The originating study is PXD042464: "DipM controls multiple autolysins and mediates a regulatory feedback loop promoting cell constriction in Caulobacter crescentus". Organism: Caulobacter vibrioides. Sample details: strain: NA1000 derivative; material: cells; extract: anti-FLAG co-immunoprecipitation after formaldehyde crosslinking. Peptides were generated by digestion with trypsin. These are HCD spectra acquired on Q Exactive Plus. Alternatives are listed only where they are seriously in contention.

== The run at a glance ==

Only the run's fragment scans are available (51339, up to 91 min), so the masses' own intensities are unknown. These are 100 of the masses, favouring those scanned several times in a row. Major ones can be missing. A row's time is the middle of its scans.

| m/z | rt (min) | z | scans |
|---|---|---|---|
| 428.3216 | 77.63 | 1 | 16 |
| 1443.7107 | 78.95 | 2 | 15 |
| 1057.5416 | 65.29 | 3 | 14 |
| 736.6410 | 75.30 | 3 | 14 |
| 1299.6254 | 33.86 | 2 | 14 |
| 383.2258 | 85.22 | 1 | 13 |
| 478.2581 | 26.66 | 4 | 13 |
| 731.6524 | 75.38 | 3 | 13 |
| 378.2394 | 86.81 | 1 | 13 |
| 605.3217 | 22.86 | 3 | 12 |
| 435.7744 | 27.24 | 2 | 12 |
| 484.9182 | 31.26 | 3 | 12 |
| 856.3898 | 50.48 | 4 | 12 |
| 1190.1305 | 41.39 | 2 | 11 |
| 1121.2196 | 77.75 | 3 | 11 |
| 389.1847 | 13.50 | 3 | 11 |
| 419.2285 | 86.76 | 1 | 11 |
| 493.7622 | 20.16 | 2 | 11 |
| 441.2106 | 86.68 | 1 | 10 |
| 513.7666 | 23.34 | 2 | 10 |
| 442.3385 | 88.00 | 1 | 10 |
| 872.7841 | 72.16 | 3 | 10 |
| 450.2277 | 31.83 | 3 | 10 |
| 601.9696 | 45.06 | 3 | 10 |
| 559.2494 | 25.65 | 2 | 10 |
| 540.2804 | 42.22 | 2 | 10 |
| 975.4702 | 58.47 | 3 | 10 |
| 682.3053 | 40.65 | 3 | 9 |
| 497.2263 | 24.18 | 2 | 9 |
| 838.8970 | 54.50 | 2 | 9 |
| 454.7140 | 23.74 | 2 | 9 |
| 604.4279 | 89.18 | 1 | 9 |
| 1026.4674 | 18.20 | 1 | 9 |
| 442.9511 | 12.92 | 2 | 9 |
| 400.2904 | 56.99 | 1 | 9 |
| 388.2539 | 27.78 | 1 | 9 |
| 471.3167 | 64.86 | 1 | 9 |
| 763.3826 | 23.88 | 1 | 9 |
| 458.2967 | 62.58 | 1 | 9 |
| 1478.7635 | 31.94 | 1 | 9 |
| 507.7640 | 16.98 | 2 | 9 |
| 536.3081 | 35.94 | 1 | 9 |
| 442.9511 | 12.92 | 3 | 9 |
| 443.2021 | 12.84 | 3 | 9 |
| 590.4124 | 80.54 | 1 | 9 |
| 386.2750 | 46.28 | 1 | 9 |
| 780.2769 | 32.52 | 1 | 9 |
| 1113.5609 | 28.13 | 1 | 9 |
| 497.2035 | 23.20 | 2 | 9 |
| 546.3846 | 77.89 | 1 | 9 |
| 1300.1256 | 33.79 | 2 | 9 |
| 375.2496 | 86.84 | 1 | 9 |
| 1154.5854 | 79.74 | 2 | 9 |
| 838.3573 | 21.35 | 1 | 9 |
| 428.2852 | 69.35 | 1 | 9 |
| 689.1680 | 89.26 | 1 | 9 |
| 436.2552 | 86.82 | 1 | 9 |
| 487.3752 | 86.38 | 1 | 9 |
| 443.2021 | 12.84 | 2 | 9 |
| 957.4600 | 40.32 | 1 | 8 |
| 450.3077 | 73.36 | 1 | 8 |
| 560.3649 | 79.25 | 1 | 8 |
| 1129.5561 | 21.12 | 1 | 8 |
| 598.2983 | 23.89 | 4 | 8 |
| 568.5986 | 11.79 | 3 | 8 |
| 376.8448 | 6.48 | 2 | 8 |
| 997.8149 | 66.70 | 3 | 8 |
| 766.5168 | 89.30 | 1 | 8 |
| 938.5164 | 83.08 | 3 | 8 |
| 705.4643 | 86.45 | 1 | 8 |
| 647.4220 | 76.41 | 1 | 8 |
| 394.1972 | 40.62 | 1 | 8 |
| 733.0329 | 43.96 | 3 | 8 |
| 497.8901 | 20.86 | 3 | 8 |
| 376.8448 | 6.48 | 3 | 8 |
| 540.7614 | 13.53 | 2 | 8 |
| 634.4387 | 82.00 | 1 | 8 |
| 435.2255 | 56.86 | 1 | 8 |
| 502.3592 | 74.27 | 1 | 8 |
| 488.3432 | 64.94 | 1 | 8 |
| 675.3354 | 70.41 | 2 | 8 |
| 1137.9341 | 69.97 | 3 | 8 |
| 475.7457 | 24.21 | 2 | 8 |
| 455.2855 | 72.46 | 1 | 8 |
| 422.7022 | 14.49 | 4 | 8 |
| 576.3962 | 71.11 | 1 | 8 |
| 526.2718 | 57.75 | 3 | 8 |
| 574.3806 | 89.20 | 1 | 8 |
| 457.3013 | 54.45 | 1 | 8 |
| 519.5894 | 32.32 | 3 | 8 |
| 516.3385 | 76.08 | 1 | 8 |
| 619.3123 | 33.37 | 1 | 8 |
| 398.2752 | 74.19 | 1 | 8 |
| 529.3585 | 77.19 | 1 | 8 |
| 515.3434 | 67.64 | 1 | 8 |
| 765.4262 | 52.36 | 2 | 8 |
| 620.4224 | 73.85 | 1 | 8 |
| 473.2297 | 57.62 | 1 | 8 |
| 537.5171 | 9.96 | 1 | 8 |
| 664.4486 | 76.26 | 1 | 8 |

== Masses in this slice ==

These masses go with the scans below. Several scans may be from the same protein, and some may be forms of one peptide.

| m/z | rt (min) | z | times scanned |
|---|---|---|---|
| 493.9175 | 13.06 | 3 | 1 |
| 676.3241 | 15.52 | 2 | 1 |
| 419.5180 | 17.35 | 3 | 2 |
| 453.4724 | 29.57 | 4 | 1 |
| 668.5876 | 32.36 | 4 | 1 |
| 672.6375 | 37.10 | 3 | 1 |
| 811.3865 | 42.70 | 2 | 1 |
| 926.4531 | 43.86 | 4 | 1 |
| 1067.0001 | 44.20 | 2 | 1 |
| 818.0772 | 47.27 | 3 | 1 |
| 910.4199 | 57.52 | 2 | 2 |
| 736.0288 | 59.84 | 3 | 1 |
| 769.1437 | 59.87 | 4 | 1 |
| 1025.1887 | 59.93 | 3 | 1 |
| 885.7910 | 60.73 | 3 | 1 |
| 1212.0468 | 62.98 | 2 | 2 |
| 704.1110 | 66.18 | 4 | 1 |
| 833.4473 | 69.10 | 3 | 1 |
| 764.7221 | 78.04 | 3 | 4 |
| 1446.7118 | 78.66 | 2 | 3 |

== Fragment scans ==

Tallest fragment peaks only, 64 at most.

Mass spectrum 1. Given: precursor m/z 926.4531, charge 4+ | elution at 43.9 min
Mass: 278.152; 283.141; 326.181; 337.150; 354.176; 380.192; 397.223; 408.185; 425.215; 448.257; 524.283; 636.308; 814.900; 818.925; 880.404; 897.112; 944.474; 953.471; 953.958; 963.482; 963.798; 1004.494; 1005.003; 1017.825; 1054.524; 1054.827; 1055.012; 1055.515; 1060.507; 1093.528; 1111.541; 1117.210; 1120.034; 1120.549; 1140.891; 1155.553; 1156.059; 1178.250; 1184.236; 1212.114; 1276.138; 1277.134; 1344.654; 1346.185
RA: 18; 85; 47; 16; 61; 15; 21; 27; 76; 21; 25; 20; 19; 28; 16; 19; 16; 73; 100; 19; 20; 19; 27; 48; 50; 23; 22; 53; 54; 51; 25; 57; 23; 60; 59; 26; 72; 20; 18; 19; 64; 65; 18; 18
Hits:
* GPQAAVEYGAAHGALAMTTPGDTSMVRKEEVEAVMK (90%)
Protein: 2-dehydro-3-deoxygluconokinase (CCNA_01563, A0A0H3C7R2)
Matched peaks: 278.152: y2+ | 283.141: b3+ | 326.181: a4+ | 337.150: b4-NH3+ | 354.176: b4+ | 408.185: b5-NH3+ | 425.215: b5+ | 448.257: y4+ | 524.283: b6+ | 636.308: b7-NH3+ | 818.925: y14++ | 944.474: y17-H2O++ | 953.471: y17++ | 1054.524: y19++ | 1060.507: y30+++ | 1093.528: y31+++ | 1111.541: y20-NH3++ | 1117.210: y32+++ | 1120.034: y20++ | 1140.891: y33+++ | 1155.553: y21++ | 1212.114: y22++ | 1276.138: y24++ | 1344.654: y25++

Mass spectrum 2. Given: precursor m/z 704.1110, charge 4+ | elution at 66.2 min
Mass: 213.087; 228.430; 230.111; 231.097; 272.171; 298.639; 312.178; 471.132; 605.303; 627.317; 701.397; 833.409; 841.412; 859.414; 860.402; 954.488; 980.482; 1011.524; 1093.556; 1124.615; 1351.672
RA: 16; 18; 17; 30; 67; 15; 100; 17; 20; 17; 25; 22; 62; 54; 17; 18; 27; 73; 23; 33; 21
Hits:
* VKDTDTQALESDLSSVLGLDVSIDHR (90%)
Protein: Chromosome-partitioning protein ParB (parB, B8GW30)
Matched peaks: 230.111: internal TQ | 312.178: y2+ | 627.317: y5+ | 841.412: y7+ | 859.414: b8+ | 954.488: y8+ | 1011.524: y9+ | 1124.615: y10+

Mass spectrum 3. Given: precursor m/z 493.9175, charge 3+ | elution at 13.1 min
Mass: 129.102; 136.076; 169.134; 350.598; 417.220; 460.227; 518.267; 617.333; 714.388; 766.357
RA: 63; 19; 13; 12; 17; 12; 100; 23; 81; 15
Hits:
* KIYC[+57.0215]NSPVTQNR (90%)
Protein: Glycosyltransferase (CCNA_01066, A0A0H3C6E6)
Matched peaks: 136.076: Imm-Y | 417.220: y3+ | 518.267: y4+ | 617.333: y5+ | 714.388: y6+ | 766.357: b6+

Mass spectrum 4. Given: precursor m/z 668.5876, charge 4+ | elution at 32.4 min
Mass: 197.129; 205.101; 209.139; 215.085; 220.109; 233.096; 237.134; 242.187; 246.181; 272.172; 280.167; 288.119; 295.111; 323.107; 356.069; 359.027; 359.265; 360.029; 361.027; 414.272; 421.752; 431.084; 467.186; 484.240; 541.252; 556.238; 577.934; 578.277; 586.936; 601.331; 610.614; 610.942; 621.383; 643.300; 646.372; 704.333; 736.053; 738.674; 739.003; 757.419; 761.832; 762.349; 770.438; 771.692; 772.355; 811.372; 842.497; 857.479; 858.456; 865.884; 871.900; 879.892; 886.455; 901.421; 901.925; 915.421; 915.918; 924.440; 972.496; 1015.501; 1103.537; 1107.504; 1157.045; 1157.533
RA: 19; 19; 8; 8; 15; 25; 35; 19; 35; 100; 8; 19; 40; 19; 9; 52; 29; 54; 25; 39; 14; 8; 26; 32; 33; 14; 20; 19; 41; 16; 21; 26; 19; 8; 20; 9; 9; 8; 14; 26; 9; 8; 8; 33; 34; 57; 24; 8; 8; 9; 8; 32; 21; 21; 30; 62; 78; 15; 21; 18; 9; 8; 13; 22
Hits:
* VHDDVREWERPSDHAPVTADLKV (90%)
Protein: Exodeoxyribonuclease III (CCNA_03821, A0A0H3CG43)
Matched peaks: 209.139: a2+ | 237.134: b2+ | 246.181: y2+ | 288.119: internal TAD | 359.265: y3+ | 421.752: y8++ | 467.186: b4+ | 484.240: internal PVTAD | 541.252: b13+++ | 586.936: b14+++ | 610.614: b15+++ | 610.942: b15+++ 13C | 646.372: y6+ | 771.692: b20+++ | 811.372: b13++ | 842.497: y8+ | 879.892: b14++ | 915.421: b15++ | 915.918: b15++ 13C | 1157.045: b20++

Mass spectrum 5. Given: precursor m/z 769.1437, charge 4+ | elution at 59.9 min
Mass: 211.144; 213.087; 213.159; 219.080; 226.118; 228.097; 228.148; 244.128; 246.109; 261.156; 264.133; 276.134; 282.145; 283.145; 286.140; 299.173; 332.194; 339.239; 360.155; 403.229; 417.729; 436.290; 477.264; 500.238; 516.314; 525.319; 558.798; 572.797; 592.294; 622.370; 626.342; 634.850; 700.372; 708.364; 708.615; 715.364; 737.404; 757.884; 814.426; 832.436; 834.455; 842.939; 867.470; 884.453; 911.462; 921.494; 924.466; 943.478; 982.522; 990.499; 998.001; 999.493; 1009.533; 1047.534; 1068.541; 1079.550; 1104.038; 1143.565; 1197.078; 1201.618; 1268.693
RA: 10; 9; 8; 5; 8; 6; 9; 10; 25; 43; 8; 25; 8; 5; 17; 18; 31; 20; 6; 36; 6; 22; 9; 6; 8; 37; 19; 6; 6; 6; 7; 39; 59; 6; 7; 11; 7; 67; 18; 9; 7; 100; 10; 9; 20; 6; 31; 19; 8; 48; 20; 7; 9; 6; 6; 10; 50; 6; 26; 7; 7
Hits:
* SASPPIKWPDFYGIDMPEREQLLAANK (99%)
Protein: Amidophosphoribosyltransferase (purF, A0A0H3C8U0)
Matched peaks: 211.144: internal PI | 213.087: internal PD | 228.097: b3-H2O+ | 244.128: y2-NH3+ | 246.109: b3+ | 261.156: y2+ | 264.133: internal SPP-H2O | 282.145: internal SPP | 286.140: internal GID | 332.194: y3+ | 339.239: internal PIK | 360.155: internal PDF | 403.229: y4+ | 436.290: internal PPIK | 516.314: y5+ | 525.319: internal PIKW | 622.370: internal PPIKW | 626.342: y11-NH3++ | 634.850: y11++ | 700.372: y12++ | 757.884: y13++ | 814.426: y14++ | 842.939: y15++ | 867.470: b8+ | 924.466: y16++ | 943.478: y24+++ | 998.001: y17++ | 1079.550: b10+ | 1104.038: y19++ | 1197.078: y20++ | 1268.693: y11+
Apparently also in the isolation window: QAVPLVQSDAPLVGTGMEAVVAR [z=3] - 299.173: b3+ | 832.436: y8+ | 990.499: y10+ | 1009.533: b10+

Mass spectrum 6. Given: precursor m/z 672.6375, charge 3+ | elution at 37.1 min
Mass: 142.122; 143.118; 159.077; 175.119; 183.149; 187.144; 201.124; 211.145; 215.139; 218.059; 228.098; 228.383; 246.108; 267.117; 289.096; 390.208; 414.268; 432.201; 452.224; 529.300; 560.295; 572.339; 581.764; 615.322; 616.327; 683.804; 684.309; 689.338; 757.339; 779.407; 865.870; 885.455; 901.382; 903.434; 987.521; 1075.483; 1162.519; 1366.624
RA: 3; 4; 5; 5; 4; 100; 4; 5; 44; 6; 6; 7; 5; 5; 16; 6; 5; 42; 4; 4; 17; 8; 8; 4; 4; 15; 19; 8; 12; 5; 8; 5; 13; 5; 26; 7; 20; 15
Hits:
* TLAGC[+57.0215]FGFSGDDVEKPC[+57.0215]R (99%)
Protein: Probable ATP-binding protein YbiT (CCNA_01050, A0A0H3C5C8)
Matched peaks: 175.119: y1+ | 187.144: a2+ | 215.139: b2+ | 218.059: internal GC[+57.0215] | 289.096: internal AGC[+57.0215] | 432.201: y3+ | 452.224: y7++ | 560.295: y4+ | 581.764: y10++ | 683.804: y12++ | 684.309: y12++ 13C | 689.338: y5+ | 757.339: y13++ | 865.870: y15++ | 901.382: y16++ | 903.434: y7+ | 1075.483: y9+ | 1162.519: y10+ | 1366.624: y12+

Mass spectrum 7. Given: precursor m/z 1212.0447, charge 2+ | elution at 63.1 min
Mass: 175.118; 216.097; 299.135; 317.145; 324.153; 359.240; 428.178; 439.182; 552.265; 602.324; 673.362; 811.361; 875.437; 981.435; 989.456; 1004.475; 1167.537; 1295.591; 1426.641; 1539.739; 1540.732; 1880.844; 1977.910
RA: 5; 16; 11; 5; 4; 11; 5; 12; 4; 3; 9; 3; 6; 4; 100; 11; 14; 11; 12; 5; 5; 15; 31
Hits:
* SQTEPPEDLMQYEAMAQDALR (99%)
Protein: Adapter for ClpXP proteolysis of tmRNA-tagged proteins SspB (sspB, A0A0H3C8F2)
Matched peaks: 175.118: y1+ | 216.097: b2+ | 299.135: b3-H2O+ | 317.145: b3+ | 324.153: internal EPP | 359.240: y3+ | 428.178: b4-H2O+ | 439.182: internal PPED | 552.265: internal PPEDL | 602.324: y5+ | 673.362: y6+ | 875.437: y8+ | 989.456: y17++ | 1004.475: y9+ | 1167.537: y10+ | 1295.591: y11+ | 1426.641: y12+ | 1539.739: y13+ | 1540.732: y13+ 13C | 1880.844: y16+ | 1977.910: y17+

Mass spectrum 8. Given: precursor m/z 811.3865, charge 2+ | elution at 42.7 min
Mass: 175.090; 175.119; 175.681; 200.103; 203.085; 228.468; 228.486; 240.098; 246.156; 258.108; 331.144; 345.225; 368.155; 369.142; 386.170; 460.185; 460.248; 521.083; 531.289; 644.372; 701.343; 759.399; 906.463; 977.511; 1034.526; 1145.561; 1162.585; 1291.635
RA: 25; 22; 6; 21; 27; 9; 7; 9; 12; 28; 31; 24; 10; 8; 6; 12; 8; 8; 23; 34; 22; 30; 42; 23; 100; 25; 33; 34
Hits:
* MAQEQGAFDIADVAR (99%)
Protein: Nucleoside triphosphate pyrophosphohydrolase (CCNA_01821, A0A0H3C8A3)
Matched peaks: 175.090: a2+ | 175.119: y1+ | 200.103: internal AQ | 203.085: b2+ | 240.098: internal QE-H2O | 246.156: y2+ | 258.108: internal QE | 331.144: b3+ | 345.225: y3+ | 368.155: internal QEQ-H2O | 386.170: internal QEQ | 460.185: b4+ | 460.248: y4+ | 531.289: y5+ | 644.372: y6+ | 701.343: y13-H2O++ | 759.399: y7+ | 906.463: y8+ | 977.511: y9+ | 1034.526: y10+ | 1145.561: y11-NH3+ | 1162.585: y11+ | 1291.635: y12+

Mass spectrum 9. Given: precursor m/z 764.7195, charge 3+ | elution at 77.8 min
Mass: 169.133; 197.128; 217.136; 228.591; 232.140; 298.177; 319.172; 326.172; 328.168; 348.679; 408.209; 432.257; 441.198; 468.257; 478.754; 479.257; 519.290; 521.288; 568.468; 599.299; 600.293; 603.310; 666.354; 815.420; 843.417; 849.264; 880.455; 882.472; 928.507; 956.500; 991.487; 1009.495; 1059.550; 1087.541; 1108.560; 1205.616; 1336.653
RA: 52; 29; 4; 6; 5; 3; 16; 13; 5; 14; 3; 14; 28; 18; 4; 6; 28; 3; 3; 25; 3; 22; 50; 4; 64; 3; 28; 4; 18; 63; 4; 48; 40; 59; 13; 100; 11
Hits: no peptide assigned

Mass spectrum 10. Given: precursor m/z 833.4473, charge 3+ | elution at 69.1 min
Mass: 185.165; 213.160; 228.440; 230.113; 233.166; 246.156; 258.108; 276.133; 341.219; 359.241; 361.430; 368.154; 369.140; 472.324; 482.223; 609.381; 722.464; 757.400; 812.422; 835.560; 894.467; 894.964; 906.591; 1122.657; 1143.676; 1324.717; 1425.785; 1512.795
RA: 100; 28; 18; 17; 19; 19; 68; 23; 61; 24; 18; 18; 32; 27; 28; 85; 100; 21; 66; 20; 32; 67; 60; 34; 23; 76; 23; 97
Hits:
* LVQEGAIFQSTSDSEAILHLIAR (99%)
Protein: Amidophosphoribosyltransferase (purF, A0A0H3C8U0)
Matched peaks: 185.165: a2+ | 213.160: b2+ | 230.113: internal QE-CO | 246.156: y2+ | 258.108: internal QE | 276.133: internal FQ | 341.219: b3+ | 359.241: y3+ | 472.324: y4+ | 609.381: y5+ | 722.464: y6+ | 812.422: y15-NH3++ | 835.560: y7+ | 894.467: y16++ | 894.964: y16++ 13C | 906.591: y8+ | 1122.657: y10+ | 1324.717: y12+ | 1425.785: y13+ | 1512.795: y14+

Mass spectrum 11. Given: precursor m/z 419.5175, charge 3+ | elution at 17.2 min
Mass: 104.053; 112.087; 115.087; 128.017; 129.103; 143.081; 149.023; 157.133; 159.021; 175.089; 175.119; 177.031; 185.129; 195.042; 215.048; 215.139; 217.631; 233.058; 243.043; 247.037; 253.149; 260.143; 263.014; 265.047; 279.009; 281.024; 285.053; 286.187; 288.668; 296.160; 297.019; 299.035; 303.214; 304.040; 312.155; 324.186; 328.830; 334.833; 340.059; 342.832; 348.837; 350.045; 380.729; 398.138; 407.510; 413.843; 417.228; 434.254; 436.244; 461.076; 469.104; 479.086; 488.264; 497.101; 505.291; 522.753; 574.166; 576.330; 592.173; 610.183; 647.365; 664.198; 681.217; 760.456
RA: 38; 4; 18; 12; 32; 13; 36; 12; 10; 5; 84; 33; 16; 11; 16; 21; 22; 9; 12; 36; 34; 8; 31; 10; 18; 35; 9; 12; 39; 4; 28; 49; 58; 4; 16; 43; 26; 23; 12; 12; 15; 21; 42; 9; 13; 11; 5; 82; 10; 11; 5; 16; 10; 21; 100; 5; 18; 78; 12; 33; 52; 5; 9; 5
Hits: unknown

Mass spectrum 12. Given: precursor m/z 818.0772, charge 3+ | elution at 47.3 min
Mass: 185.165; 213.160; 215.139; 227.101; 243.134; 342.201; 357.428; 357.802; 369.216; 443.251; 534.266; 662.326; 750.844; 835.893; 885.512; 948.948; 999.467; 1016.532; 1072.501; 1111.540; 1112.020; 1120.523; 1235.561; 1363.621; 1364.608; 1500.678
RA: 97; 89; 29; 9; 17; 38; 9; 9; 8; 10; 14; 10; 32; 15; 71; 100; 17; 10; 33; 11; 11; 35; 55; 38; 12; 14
Hits:
* VLELTPEGIHQYGGGYTEYVAR (90%)
Protein: Probable ATP-binding protein YbiT (CCNA_01050, A0A0H3C5C8)
Matched peaks: 185.165: a2+ | 213.160: b2+ | 215.139: internal LT | 227.101: internal PE | 243.134: internal LE | 342.201: b3+ | 534.266: internal PEGIH | 662.326: internal PEGIHQ | 750.844: y13++ | 835.893: y15++ | 948.948: y17++ | 999.467: y18++ | 1072.501: y10+ | 1112.020: y20-NH3++ | 1120.523: y20++ | 1235.561: y11+ | 1363.621: y12+ | 1500.678: y13+

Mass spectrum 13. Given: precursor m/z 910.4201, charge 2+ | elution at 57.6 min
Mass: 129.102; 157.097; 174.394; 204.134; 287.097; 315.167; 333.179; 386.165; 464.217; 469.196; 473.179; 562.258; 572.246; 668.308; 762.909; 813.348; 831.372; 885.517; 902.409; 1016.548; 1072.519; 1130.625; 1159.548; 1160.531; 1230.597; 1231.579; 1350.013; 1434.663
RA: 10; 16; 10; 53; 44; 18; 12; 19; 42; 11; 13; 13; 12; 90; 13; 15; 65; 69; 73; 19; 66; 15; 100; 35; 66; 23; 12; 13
Hits:
* VGGGDGFASGLAYGFMEGK (99%)
Protein: 2-dehydro-3-deoxygluconokinase (CCNA_01563, A0A0H3C7R2)
Matched peaks: 129.102: a2+ | 157.097: b2+ | 204.134: y2+ | 287.097: internal GGGD | 315.167: y3-H2O+ | 333.179: y3+ | 386.165: b5+ | 464.217: y4+ | 572.246: b7-H2O+ | 668.308: y6+ | 813.348: y7-H2O+ | 831.372: y7+ | 902.409: y8+ | 1072.519: y10+ | 1159.548: y11+ | 1230.597: y12+ | 1434.663: y14+

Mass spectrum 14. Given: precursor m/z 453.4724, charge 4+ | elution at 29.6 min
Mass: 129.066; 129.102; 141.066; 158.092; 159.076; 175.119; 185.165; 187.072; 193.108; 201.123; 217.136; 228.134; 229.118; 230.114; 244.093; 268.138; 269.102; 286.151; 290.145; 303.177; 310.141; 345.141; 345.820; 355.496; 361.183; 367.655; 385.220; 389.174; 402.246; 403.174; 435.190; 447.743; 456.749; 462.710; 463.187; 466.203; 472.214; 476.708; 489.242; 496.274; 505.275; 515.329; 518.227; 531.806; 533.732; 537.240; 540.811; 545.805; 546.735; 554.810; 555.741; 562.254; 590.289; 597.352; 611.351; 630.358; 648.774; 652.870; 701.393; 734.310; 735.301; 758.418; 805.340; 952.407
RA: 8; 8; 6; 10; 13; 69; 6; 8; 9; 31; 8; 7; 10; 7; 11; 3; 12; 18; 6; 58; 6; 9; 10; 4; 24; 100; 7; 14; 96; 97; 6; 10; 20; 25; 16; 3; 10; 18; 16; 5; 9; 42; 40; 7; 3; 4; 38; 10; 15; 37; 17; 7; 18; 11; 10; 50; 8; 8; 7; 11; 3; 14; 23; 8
Hits:
* HMGHVGDAFTGADLVQR (99%)
Protein: Amidophosphoribosyltransferase (purF, A0A0H3C8U0)
Matched peaks: 129.066: internal GA | 141.066: internal TG-H2O | 158.092: y1-NH3+ | 159.076: internal TG | 175.119: y1+ | 187.072: internal DA | 201.123: internal DL-CO | 228.134: internal VQ | 229.118: internal DL | 230.114: internal TGA | 244.093: internal GDA | 286.151: y2-NH3+ | 303.177: y2+ | 310.141: b6++ | 345.141: internal TGAD | 367.655: b7++ | 385.220: y3-NH3+ | 402.246: y3+ | 403.174: b8++ | 435.190: a4+ | 463.187: b4+ | 476.708: b9++ | 515.329: y4+ | 518.227: b10-H2O++ | 546.735: b11-H2O++ | 555.741: b11++ | 562.254: b5+ | 630.358: y5+ | 648.774: b13++ | 701.393: y6+ | 734.310: b7+ | 758.418: y7+ | 805.340: b8+ | 952.407: b9+

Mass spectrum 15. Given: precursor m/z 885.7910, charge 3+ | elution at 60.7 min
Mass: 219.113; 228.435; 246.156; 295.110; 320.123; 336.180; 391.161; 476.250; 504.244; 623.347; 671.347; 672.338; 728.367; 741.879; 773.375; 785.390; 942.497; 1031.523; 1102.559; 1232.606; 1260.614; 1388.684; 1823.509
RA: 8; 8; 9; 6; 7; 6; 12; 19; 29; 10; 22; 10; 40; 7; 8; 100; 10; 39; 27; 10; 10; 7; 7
Hits:
* AFGDLPATPGVGLAQSAAFVGGPQAEAR (90%)
Protein: Zinc protease (CCNA_03509, A0A0H3CBS2)
Matched peaks: 219.113: b2+ | 246.156: y2+ | 320.123: internal FGD | 336.180: y6++ | 391.161: b4+ | 476.250: a5+ | 504.244: b5+ | 671.347: y6+ | 672.338: b7+ | 728.367: y7+ | 773.375: b8+ | 785.390: y8+ | 1031.523: y10+ | 1102.559: y11+ | 1260.614: y13+ | 1388.684: y14+

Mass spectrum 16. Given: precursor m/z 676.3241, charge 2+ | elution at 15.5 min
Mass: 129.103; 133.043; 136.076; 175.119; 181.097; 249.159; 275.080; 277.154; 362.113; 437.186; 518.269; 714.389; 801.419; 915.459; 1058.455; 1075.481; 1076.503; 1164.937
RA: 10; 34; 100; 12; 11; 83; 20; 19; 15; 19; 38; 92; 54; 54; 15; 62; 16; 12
Hits:
* IYC[+57.0215]NSPVTQNR (99%)
Protein: Glycosyltransferase (CCNA_01066, A0A0H3C6E6)
Matched peaks: 133.043: Imm-C(cam) | 136.076: Imm-Y | 175.119: y1+ | 249.159: a2+ | 275.080: internal C[+57.0215]N | 277.154: b2+ | 362.113: internal C[+57.0215]NS | 437.186: b3+ | 518.269: y4+ | 714.389: y6+ | 801.419: y7+ | 915.459: y8+ | 1058.455: y9-NH3+ | 1075.481: y9+

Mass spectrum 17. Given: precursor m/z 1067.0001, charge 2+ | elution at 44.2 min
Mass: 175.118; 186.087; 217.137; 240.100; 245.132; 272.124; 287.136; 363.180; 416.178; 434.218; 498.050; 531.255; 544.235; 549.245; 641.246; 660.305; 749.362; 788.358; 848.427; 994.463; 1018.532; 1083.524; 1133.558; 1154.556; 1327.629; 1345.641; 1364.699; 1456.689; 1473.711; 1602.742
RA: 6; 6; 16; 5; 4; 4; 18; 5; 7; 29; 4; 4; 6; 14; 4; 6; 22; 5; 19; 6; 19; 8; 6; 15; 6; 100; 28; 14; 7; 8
Hits:
* MITGQEQPDDGIVSIDAGMR (99%)
Protein: Probable ATP-binding protein YbiT (CCNA_01050, A0A0H3C5C8)
Matched peaks: 175.118: y1+ | 186.087: internal GQ | 217.137: a2+ | 245.132: b2+ | 287.136: internal TGQ | 363.180: y3+ | 416.178: internal TGQE | 434.218: y4+ | 531.255: b5+ | 549.245: y5+ | 660.305: b6+ | 749.362: y7+ | 788.358: b7+ | 848.427: y8+ | 1018.532: y10+ | 1133.558: y11+ | 1327.629: y13-H2O+ | 1345.641: y13+ | 1456.689: y14-NH3+ | 1473.711: y14+ | 1602.742: y15+

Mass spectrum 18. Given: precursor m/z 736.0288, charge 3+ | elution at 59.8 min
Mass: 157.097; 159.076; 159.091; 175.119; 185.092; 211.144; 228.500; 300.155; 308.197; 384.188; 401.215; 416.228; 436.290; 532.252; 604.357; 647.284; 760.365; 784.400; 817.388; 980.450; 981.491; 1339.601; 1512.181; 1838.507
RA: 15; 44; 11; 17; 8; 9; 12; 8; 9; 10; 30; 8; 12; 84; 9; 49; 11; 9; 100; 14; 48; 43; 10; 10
Hits:
* SASPPIKWPDFYGIDMPER (99%)
Protein: Amidophosphoribosyltransferase (purF, A0A0H3C8U0)
Matched peaks: 157.097: internal SP-CO | 159.076: b2+ | 159.091: Imm-W | 175.119: y1+ | 185.092: internal SP | 211.144: internal PI | 308.197: internal PPI | 384.188: y3-NH3+ | 401.215: y3+ | 436.290: internal PPIK | 532.252: y4+ | 647.284: y5+ | 760.365: y6+ | 817.388: y7+ | 980.450: y8+ | 1339.601: y11+

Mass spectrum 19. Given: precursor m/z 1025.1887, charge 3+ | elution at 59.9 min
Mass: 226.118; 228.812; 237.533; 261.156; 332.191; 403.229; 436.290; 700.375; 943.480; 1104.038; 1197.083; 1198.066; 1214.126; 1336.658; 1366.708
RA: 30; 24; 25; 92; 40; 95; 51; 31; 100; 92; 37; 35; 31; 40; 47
The same neutral mass as scan 5, at another charge and at about the same time. Recurring here: scan 5's y2+, y3+, y4+, y12++, y19++, y20++ and y24+++.
Hits:
* SASPPIKWPDFYGIDMPEREQLLAANK (60%)
Protein: Amidophosphoribosyltransferase (purF, A0A0H3C8U0), if the peptide is right
Matched peaks: 261.156: y2+ | 332.191: y3+ | 403.229: y4+ | 436.290: internal PPIK | 700.375: y12++ | 943.480: y24+++ | 1104.038: y19++ | 1197.083: y20++

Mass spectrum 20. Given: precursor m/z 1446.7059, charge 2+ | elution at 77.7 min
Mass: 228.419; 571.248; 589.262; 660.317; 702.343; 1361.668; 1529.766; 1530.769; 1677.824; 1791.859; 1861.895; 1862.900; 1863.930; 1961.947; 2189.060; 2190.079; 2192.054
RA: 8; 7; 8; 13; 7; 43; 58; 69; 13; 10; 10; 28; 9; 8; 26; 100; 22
Hits: unassigned

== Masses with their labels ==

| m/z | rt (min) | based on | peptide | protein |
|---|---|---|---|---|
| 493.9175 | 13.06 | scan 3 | KIYC[+57.0215]NSPVTQNR | Glycosyltransferase (A0A0H3C6E6) |
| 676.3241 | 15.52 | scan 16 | IYC[+57.0215]NSPVTQNR | Glycosyltransferase (A0A0H3C6E6) |
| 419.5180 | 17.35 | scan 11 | unknown | - |
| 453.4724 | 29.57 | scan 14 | HMGHVGDAFTGADLVQR | purF |
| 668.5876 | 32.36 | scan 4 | VHDDVREWERPSDHAPVTADLKV | Exodeoxyribonuclease III (A0A0H3CG43) |
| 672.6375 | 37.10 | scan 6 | TLAGC[+57.0215]FGFSGDDVEKPC[+57.0215]R | Probable ATP-binding protein YbiT (A0A0H3C5C8) |
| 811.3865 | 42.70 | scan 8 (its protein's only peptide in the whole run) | MAQEQGAFDIADVAR | Nucleoside triphosphate pyrophosphohydrolase (A0A0H3C8A3) (rests on one peptide) |
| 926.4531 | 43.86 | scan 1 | GPQAAVEYGAAHGALAMTTPGDTSMVRKEEVEAVMK | 2-dehydro-3-deoxygluconokinase (A0A0H3C7R2) |
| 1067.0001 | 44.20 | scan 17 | MITGQEQPDDGIVSIDAGMR | Probable ATP-binding protein YbiT (A0A0H3C5C8) |
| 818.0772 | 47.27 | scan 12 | VLELTPEGIHQYGGGYTEYVAR | Probable ATP-binding protein YbiT (A0A0H3C5C8) |
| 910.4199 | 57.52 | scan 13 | VGGGDGFASGLAYGFMEGK | 2-dehydro-3-deoxygluconokinase (A0A0H3C7R2) |
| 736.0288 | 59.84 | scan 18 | SASPPIKWPDFYGIDMPER | purF |
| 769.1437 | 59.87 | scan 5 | SASPPIKWPDFYGIDMPEREQLLAANK | purF |
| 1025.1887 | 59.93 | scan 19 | SASPPIKWPDFYGIDMPEREQLLAANK (uncertain) | purF, if the peptide is right |
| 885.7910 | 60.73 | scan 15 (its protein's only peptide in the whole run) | AFGDLPATPGVGLAQSAAFVGGPQAEAR | Zinc protease (A0A0H3CBS2) (rests on one peptide) |
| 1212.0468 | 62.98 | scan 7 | SQTEPPEDLMQYEAMAQDALR | sspB |
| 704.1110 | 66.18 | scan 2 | VKDTDTQALESDLSSVLGLDVSIDHR | parB |
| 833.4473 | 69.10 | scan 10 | LVQEGAIFQSTSDSEAILHLIAR | purF |
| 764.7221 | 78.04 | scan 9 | unknown | - |
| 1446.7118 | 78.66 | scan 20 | unknown | - |

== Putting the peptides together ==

- Scans 1 and 13: 2 peptides of 2-dehydro-3-deoxygluconokinase (CCNA_01563, A0A0H3C7R2). These scans cover residues 306-360 of its 368 residues.
- Scans 3 and 16: 2 peptides of Glycosyltransferase (CCNA_01066, A0A0H3C6E6). These scans cover residues 132-143 of its 345 residues.
- Scans 5, 10, 14 and 18: 4 peptides of Amidophosphoribosyltransferase (purF, A0A0H3C8U0). These scans cover residues 73-89, 142-164 and 400-426 of its 500 residues. Scan 19 may belong here too.
- Scans 6, 12 and 17: 3 peptides of Probable ATP-binding protein YbiT (CCNA_01050, A0A0H3C5C8). These scans cover residues 46-65, 424-441 and 509-530 of its 542 residues.